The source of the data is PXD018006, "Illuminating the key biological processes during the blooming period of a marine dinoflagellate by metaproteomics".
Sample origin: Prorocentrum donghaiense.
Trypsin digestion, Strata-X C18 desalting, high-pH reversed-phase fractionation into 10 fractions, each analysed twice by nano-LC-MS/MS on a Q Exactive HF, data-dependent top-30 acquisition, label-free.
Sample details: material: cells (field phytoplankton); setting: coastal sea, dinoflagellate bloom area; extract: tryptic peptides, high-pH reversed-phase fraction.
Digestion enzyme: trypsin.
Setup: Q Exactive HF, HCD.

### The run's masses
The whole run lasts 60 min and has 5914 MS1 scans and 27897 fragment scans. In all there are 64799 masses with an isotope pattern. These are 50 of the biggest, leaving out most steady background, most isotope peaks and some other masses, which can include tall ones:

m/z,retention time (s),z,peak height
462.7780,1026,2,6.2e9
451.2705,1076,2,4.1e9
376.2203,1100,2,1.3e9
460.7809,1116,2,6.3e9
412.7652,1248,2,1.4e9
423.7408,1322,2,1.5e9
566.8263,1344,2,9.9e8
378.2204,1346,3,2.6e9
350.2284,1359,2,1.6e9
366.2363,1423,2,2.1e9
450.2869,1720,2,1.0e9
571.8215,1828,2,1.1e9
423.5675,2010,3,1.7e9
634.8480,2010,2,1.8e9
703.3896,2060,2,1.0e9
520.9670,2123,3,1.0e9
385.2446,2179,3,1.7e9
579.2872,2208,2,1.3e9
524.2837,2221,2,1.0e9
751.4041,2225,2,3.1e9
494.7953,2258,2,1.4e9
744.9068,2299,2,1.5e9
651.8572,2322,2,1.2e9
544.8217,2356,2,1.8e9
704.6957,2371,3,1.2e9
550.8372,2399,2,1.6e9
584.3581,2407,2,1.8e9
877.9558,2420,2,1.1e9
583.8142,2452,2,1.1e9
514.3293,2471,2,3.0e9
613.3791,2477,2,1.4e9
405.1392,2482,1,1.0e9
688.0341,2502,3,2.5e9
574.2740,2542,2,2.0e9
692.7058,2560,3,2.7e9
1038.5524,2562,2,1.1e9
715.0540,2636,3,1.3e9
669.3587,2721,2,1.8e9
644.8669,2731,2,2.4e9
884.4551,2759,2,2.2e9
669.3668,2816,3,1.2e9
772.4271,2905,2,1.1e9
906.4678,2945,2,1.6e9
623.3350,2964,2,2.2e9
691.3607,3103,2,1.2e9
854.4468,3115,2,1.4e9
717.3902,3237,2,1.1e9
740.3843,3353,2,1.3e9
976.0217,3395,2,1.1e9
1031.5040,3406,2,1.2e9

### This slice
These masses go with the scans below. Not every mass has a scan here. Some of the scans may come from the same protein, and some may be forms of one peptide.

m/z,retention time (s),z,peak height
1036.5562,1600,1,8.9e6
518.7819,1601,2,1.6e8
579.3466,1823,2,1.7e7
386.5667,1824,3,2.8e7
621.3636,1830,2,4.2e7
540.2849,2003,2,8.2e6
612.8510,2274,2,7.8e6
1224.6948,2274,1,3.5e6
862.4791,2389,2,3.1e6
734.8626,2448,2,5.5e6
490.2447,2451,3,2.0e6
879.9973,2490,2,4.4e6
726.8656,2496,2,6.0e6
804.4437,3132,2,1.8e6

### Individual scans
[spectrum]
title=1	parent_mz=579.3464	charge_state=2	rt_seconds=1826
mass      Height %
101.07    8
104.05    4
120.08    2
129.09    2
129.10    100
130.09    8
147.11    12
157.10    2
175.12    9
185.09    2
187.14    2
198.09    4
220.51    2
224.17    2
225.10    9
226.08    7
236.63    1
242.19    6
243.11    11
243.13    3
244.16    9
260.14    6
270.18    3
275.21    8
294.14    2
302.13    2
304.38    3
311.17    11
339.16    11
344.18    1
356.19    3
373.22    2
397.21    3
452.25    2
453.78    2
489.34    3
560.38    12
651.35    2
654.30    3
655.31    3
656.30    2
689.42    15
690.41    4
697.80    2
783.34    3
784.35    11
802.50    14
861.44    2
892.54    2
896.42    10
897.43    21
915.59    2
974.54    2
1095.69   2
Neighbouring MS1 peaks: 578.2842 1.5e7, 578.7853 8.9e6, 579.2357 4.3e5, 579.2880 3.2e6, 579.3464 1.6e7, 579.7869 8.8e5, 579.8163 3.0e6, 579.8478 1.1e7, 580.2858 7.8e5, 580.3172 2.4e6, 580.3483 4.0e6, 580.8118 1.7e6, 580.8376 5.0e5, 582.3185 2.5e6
Possible identities:
1. QNILEATLKK [99%]
Fragment ions: 101.07 a1, 129.10 y1-18, 130.09 y1-17, 147.11 y1, 225.10 b2-18, 226.08 b2-17, 243.11 b2, 275.21 y2, 302.13 internal-EAT, 339.16 b3-17, 356.19 b3, 452.25 b4-17, 489.34 y4, 560.38 y5, 651.35 b6-18, 689.42 y6, 802.50 y7, 915.59 y8

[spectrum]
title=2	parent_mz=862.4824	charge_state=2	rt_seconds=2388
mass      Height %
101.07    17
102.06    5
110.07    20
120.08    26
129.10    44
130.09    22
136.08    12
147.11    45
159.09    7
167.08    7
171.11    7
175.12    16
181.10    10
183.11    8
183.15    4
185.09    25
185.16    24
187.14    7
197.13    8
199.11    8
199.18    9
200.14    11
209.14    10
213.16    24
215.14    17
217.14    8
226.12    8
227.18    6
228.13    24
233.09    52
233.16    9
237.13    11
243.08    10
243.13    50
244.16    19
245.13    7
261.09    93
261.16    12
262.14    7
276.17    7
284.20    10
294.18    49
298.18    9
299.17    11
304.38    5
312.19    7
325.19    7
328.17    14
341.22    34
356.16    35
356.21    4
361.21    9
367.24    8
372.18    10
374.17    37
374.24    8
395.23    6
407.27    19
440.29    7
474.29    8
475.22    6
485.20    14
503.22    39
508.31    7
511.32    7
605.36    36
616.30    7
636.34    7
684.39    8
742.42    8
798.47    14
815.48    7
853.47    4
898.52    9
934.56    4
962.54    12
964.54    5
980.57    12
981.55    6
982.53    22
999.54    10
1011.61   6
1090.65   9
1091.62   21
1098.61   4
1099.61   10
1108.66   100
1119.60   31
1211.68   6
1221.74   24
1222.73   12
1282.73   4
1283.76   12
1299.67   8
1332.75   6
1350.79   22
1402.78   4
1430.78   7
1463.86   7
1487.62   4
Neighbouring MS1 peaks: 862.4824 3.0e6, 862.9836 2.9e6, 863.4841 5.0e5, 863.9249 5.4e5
Possible identities:
1. EMIELPLRHPTLFK [99%]
Fragment ions: 102.06 a1, 110.07 imm H, 120.08 imm F, 129.10 y1-18, 130.09 y1-17, 147.11 y1, 171.11 internal-PT-28, 181.10 internal-PT-18, 187.14 internal-TL-28, 197.13 internal-TL-18, 199.11 internal-PT, 215.14 internal-TL, 217.14 internal-MI-28, 233.09 a2, 233.16 internal-LF-28, 243.08 b2-18, 243.13 internal-IE, 245.13 internal-MI, 261.09 b2, 261.16 internal-LF, 276.17 y2-18, 294.18 y2, 312.19 internal-PTL, 356.16 b3-18, 367.24 internal-PLR, 374.17 b3, 407.27 y3, 475.22 a4, 503.22 b4, 508.31 y4, 605.36 y5, 616.30 b5, 742.42 y6, 853.47 prec-18^2, 898.52 y7, 982.53 b8, 1011.61 y8, 1090.65 y9-18, 1108.66 y9, 1119.60 b9, 1221.74 y10, 1299.67 b11-18, 1350.79 y11, 1402.78 a12, 1430.78 b12, 1463.86 y12

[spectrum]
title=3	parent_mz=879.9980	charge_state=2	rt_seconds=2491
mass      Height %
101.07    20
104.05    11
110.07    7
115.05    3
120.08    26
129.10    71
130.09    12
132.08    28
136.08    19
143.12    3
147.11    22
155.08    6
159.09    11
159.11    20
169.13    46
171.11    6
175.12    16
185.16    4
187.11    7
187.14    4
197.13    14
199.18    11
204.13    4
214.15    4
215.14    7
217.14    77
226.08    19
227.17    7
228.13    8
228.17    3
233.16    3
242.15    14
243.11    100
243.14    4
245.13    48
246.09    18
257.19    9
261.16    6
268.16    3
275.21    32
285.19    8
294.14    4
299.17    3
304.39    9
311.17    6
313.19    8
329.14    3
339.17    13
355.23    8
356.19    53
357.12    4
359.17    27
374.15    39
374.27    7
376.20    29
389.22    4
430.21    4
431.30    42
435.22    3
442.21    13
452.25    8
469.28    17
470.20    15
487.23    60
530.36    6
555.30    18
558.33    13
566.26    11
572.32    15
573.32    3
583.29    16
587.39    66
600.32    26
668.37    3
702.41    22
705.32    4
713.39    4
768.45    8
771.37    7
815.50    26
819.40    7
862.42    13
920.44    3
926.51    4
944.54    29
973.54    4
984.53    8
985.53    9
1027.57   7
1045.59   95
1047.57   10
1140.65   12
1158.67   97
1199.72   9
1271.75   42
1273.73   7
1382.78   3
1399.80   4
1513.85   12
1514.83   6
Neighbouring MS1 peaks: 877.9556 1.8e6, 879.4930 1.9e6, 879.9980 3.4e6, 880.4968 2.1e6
Possible identities:
1. IMNQLLTEIDGVGVKK isolated at M+1 [99%]
Fragment ions: 101.07 imm Q, 104.05 imm M, 129.10 y1-18, 130.09 y1-17, 147.11 y1, 187.14 internal-LT-28, 197.13 internal-LT-18, 199.18 internal-LL-28, 214.15 internal-QL-28, 215.14 internal-LT, 217.14 a2, 227.17 internal-LL, 228.17 internal-VK, 242.15 internal-QL, 243.11 internal-NQ, 243.14 internal-EI, 245.13 b2, 246.09 internal-MN, 257.19 y2-18, 275.21 y2, 285.19 internal-GVK, 313.19 internal-GVGV, 329.14 internal-DGVG, 355.23 internal-QLL, 356.19 internal-NQL, 359.17 b3, 374.15 internal-MNQ, 374.27 y3, 431.30 y4, 469.28 internal-NQLL, 470.20 b4-17, 487.23 b4, 530.36 y5, 572.32 a5, 583.29 b5-17, 587.39 y6, 600.32 b5, 702.41 y7, 815.50 y8, 944.54 y9, 1027.57 y10-18, 1045.59 y10, 1140.65 y11-18, 1158.67 y11, 1271.75 y12, 1382.78 y13-17, 1399.80 y13, 1513.85 y14

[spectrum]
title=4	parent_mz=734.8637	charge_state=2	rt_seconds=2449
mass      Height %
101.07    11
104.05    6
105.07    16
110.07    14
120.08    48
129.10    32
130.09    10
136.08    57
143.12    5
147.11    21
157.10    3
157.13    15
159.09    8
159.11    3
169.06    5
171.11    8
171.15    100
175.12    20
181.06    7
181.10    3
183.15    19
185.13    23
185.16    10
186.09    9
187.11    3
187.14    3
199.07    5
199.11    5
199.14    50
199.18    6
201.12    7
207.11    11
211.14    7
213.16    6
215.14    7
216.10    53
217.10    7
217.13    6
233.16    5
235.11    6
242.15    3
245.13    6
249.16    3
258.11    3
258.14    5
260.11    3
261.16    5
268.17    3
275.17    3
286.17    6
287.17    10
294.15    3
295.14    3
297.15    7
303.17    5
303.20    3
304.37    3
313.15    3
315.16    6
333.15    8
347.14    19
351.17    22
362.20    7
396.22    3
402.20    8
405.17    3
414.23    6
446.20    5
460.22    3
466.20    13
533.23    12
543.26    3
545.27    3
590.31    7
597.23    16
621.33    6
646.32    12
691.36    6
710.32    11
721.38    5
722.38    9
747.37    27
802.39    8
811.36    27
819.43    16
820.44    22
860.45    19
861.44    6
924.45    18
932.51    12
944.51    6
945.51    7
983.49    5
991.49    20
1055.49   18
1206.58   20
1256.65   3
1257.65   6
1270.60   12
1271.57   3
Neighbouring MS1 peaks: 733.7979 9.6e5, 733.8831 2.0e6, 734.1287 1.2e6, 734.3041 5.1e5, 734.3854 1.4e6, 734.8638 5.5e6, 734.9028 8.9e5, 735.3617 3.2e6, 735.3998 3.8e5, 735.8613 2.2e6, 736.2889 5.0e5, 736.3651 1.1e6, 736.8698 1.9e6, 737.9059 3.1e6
Possible identities:
1. VVSQMLTLMDGM(+15.99)K [99%]
Fragment ions: 101.07 imm Q, 104.05 imm M, 129.10 y1-18, 130.09 y1-17, 147.11 y1, 171.15 a2, 199.14 b2, 268.17 b3-18, 286.17 b3, 287.17 y3-64, 294.15 y2, 297.15 internal-VSQ-18, 315.16 internal-VSQ, 347.14 internal-SQM, 351.17 y3, 396.22 b4-18, 402.20 y4-64, 414.23 b4, 446.20 internal-VSQM, 460.22 internal-SQML, 466.20 y4, 545.27 b5, 597.23 y5, 646.32 y6-64, 710.32 y6, 747.37 y7-64, 811.36 y7, 860.45 y8-64, 924.45 y8, 991.49 y9-64, 1055.49 y9, 1206.58 y11-64, 1270.60 y11

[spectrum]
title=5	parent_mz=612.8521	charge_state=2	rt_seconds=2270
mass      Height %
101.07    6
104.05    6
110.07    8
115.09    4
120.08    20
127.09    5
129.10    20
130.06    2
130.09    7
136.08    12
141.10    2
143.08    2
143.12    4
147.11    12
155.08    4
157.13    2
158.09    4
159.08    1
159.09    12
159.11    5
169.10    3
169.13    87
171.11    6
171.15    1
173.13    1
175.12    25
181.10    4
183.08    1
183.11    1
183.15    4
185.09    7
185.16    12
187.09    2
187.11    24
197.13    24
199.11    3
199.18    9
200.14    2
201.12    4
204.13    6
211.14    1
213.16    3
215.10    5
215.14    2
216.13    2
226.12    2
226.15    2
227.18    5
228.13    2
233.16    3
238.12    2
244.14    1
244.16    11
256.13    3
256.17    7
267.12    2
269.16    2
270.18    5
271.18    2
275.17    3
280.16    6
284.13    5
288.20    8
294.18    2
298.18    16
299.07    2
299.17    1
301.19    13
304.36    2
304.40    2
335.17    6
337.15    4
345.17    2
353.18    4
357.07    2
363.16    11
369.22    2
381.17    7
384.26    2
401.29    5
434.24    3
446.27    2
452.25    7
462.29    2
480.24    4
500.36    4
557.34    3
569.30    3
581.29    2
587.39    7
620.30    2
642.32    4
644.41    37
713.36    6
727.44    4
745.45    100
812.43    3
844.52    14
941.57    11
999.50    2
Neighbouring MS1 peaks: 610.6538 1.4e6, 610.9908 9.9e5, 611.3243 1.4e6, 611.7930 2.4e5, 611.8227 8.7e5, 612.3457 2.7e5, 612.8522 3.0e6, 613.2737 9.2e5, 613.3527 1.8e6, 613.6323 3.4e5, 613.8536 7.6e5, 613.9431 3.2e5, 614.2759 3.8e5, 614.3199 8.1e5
Possible identities:
1. (-17.03)-QATPVTGSVILR [99%]
Fragment ions: 101.07 imm Q, 155.08 a2, 158.09 y1-17, 175.12 y1, 183.08 b2, 256.13 a3, 271.18 y2-17, 280.16 internal-TPV-18, 284.13 b3, 288.20 y2, 298.18 internal-TPV, 345.17 internal-VTGS, 353.18 a4, 363.16 b4-18, 381.17 b4, 384.26 y3-17, 401.29 y3, 452.25 a5, 462.29 y9-18^2, 480.24 b5, 500.36 y4, 557.34 y11^2, 581.29 b6, 587.39 y5, 620.30 b7-18, 644.41 y6, 727.44 y7-18, 745.45 y7, 844.52 y8, 941.57 y9

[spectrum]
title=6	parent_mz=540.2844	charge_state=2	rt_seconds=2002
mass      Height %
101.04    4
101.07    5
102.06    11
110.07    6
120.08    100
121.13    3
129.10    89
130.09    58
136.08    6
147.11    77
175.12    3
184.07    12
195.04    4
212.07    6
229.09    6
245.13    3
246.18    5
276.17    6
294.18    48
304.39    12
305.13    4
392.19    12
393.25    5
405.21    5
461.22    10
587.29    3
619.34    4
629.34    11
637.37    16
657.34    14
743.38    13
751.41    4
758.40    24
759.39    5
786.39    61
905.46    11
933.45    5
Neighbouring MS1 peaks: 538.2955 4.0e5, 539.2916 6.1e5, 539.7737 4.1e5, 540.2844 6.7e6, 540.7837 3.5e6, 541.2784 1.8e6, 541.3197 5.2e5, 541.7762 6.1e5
Possible identities:
1. (+43.01)-GGFRPVEFK [85%]
2. anything else [15%]
Fragment ions: 101.04 b1, 102.06 imm E, 120.08 imm F, 129.10 y1-18, 130.09 y1-17, 147.11 y1, 276.17 y2-18, 294.18 y2, 305.13 b3, 405.21 y3-18, 461.22 b4, 619.34 y5, 657.34 b6, 758.40 a7, 786.39 b7, 905.46 a8, 933.45 b8

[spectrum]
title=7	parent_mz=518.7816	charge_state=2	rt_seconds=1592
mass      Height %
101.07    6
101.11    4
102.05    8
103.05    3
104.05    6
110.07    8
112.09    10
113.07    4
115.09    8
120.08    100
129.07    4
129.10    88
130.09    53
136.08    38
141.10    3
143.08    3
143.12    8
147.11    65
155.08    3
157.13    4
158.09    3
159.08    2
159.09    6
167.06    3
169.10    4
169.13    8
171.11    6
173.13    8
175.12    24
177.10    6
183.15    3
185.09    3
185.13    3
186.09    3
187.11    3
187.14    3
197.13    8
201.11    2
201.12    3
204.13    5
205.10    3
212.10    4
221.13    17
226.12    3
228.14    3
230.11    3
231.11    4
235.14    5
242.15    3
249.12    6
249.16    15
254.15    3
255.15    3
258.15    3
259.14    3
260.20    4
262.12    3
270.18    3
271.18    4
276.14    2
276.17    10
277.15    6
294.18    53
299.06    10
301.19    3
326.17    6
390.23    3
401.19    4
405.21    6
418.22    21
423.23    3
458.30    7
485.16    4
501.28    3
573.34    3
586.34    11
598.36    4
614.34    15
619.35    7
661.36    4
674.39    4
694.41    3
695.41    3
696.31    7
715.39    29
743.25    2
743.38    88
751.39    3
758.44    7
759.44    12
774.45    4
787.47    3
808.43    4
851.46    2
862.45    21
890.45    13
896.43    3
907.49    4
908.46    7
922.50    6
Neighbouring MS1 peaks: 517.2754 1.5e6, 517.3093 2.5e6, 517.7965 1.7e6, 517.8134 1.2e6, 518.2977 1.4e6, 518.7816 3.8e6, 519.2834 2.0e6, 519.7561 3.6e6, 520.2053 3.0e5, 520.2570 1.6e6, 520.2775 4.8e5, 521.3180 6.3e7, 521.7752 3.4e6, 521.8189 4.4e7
Against scan 6, the neutral mass is about 43.01 Da lighter. Recurring here: that scan's y1, y2 and y5. Shifted by that mass: scan 6's b3 to 262.12, b4 to 418.22, b6 to 614.34, b7 to 743.38, b8 to 890.45.
Possible identities:
1. GGFRPVEFK [99%]
Fragment ions: 101.11 imm K, 102.05 imm E, 112.09 imm R-17, 120.08 imm F, 129.10 y1-18, 130.09 y1-17, 147.11 y1, 169.13 internal-PV-28, 177.10 internal-GF-28, 197.13 internal-PV, 205.10 internal-GF, 262.12 b3, 276.17 y2-18, 277.15 y2-17, 294.18 y2, 326.17 internal-PVE, 390.23 a4, 401.19 b4-17, 405.21 y3-18, 418.22 b4, 423.23 y3, 586.34 a6, 614.34 b6, 619.35 y5, 715.39 a7, 743.38 b7, 862.45 a8, 890.45 b8

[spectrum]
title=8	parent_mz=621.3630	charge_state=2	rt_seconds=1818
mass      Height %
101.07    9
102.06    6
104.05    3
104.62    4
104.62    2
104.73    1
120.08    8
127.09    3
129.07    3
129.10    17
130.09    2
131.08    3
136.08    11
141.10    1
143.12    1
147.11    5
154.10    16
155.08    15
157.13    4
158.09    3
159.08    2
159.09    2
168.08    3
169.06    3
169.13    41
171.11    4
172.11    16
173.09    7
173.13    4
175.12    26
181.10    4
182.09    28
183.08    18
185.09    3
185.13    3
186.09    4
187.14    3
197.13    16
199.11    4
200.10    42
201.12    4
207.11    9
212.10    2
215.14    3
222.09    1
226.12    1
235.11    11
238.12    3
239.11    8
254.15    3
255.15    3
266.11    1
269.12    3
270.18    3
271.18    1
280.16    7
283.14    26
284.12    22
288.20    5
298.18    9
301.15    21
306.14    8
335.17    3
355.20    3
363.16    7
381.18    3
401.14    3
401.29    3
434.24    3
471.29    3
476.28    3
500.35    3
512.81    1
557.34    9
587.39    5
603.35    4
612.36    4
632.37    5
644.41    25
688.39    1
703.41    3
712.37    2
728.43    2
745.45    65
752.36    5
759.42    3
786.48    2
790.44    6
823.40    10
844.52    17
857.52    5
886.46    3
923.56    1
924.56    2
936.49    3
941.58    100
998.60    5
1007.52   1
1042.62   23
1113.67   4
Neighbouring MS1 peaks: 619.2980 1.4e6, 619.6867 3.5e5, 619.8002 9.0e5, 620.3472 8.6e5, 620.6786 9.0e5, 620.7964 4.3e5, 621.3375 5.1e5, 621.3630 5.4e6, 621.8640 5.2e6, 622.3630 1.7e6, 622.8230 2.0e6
Relative to scan 5, this peptide measures about 17.02 Da heavier. Recurring here: scan 5's y3, y4, y5, y6, y7, y8, y9 and y11^2. Moved by the same mass: scan 5's b2 to 200.10, b3 to 301.15.
Possible identities:
1. QATPVTGSVILR [99%]
Fragment ions: 101.07 a1, 131.08 internal-TG-28, 155.08 internal-AT-18, 158.09 y1-17, 159.08 internal-TG, 169.13 internal-PV-28, 171.11 internal-TP-28, 172.11 a2, 173.09 internal-AT, 173.13 internal-VT-28, 175.12 y1, 181.10 internal-TP-18, 182.09 b2-18, 183.08 b2-17, 197.13 internal-PV, 199.11 internal-TP, 200.10 b2, 201.12 internal-VT, 271.18 y2-17, 280.16 internal-TPV-18, 283.14 b3-18, 284.12 b3-17, 288.20 y2, 298.18 internal-TPV, 301.15 b3, 355.20 internal-PVTG, 381.18 b4-17, 401.29 y3, 471.29 y9^2, 500.35 y4, 512.81 y10-18^2, 557.34 y11^2, 587.39 y5, 612.36 prec-18^2, 644.41 y6, 728.43 y7-17, 745.45 y7, 844.52 y8, 923.56 y9-18, 941.58 y9, 1042.62 y10, 1113.67 y11

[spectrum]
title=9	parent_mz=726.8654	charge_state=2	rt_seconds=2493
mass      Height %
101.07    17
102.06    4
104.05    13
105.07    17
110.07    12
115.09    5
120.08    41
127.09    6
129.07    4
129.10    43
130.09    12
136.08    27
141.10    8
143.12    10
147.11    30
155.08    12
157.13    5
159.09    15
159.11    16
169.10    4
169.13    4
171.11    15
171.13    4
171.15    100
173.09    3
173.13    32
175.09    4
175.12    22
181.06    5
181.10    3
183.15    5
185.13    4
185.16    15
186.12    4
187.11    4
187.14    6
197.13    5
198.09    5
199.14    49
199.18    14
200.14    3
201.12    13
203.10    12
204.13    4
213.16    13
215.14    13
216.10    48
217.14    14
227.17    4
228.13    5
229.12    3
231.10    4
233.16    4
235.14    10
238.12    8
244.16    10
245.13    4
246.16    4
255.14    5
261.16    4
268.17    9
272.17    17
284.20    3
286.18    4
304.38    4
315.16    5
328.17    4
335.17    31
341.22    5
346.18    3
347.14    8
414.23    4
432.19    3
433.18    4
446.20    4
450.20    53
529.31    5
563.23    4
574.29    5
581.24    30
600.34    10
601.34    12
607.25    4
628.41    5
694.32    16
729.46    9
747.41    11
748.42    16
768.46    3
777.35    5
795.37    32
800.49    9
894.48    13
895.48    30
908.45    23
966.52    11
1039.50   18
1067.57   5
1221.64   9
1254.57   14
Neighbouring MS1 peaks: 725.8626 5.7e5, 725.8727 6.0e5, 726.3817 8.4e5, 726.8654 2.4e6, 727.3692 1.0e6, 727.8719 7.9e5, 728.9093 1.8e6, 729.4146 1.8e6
Against scan 4, the neutral mass is about 16.00 Da lighter. Recurring here: scan 4's b2, b3, b4 and y1. Moved by the same mass: that scan's y3 to 335.17, y4 to 450.20, y5 to 581.24, y6 to 694.32, y7 to 795.37.
Possible identities:
1. VVSQMLTLMDGMK [98%]
Fragment ions: 101.07 imm Q, 104.05 imm M, 129.10 y1-18, 130.09 y1-17, 147.11 y1, 171.15 a2, 199.14 b2, 268.17 b3-18, 286.18 b3, 315.16 internal-VSQ, 328.17 internal-MLT-18, 335.17 y3, 346.18 internal-MLT, 347.14 internal-SQM, 414.23 b4, 432.19 y4-18, 433.18 y4-17, 450.20 y4, 563.23 y5-18, 581.24 y5, 694.32 y6, 795.37 y7, 908.45 y8, 1039.50 y9, 1254.57 y11

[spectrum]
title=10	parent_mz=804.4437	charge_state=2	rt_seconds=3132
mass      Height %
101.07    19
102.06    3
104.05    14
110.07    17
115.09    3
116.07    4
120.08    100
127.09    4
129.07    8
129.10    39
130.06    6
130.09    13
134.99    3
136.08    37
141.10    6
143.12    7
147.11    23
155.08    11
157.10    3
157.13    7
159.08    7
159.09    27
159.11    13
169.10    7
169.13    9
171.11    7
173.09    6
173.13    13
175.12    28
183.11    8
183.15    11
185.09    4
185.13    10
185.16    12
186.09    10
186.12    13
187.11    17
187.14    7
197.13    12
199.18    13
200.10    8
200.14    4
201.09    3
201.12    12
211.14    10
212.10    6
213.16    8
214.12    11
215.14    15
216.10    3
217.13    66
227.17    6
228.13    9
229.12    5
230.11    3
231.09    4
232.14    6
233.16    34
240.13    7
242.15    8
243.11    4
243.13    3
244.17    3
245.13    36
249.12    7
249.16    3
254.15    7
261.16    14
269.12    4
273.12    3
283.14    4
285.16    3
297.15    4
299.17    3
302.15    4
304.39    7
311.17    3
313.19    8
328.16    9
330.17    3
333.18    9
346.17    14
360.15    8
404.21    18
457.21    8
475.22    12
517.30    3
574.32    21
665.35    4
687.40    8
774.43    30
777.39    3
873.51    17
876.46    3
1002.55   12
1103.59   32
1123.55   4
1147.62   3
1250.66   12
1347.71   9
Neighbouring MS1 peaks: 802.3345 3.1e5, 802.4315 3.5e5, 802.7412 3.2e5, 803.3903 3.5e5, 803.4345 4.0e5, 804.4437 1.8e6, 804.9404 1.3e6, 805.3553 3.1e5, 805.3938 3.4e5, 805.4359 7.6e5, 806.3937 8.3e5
Possible identities:
1. FLPFTEVSLGIAGEK [90%]
Fragment ions: 102.06 imm E, 120.08 imm F, 129.10 y1-18, 130.09 y1-17, 147.11 y1, 233.16 a2, 242.15 internal-GIA, 261.16 b2, 328.16 internal-PFT-18, 330.17 internal-TEV, 333.18 y3, 346.17 internal-PFT, 404.21 y4, 475.22 internal-PFTE, 517.30 y5, 574.32 y6, 665.35 y13-18^2, 687.40 y7, 774.43 y8, 873.51 y9, 1002.55 y10, 1103.59 y11, 1250.66 y12, 1347.71 y13

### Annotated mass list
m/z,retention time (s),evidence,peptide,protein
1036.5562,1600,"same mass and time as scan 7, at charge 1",GGFRPVEFK,Cell division cycle protein 48 (A0ABN9S4G8)
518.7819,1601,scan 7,GGFRPVEFK,Cell division cycle protein 48 (A0ABN9S4G8)
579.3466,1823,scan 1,QNILEATLKK,Cell division cycle protein 48 (A0ABN9S4G8)
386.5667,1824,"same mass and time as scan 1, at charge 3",QNILEATLKK,Cell division cycle protein 48 (A0ABN9S4G8)
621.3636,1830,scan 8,QATPVTGSVILR,Uncharacterized protein (A0ABN9Y1K1)
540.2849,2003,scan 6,(+43.01)-GGFRPVEFK,Cell division cycle protein 48 (A0ABN9S4G8)
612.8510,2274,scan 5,(-17.03)-QATPVTGSVILR,Uncharacterized protein (A0ABN9Y1K1)
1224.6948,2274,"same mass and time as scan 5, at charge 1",(-17.03)-QATPVTGSVILR,Uncharacterized protein (A0ABN9Y1K1)
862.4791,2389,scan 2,EMIELPLRHPTLFK,Cell division cycle protein 48 (A0ABN9S4G8)
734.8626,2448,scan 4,VVSQMLTLMDGM(+15.99)K,Cell division cycle protein 48 (A0ABN9S4G8)
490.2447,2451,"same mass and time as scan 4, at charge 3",VVSQMLTLMDGM(+15.99)K,Cell division cycle protein 48 (A0ABN9S4G8)
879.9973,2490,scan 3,IMNQLLTEIDGVGVKK isolated at M+1,Cell division cycle protein 48 (A0ABN9S4G8)
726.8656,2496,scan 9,VVSQMLTLMDGMK,Cell division cycle protein 48 (A0ABN9S4G8)
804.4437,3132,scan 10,FLPFTEVSLGIAGEK,Uncharacterized protein (A0ABN9Y1K1)

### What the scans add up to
- Scans 1, 2, 3, 4, 6, 7 and 9: 5 peptides of Cell division cycle protein 48 (PCOR1329_LOCUS24868, A0ABN9S4G8, Prorocentrum cordatum). These scans cover residues 153-161, 214-227, 320-332, 596-611 and 650-659 of its 791 residues.
- Scans 5, 8 and 10: 2 peptides of Uncharacterized protein (PCOR1329_LOCUS80540, A0ABN9Y1K1, Prorocentrum cordatum). These scans cover residues 159-173 and 177-188 of its 188 residues.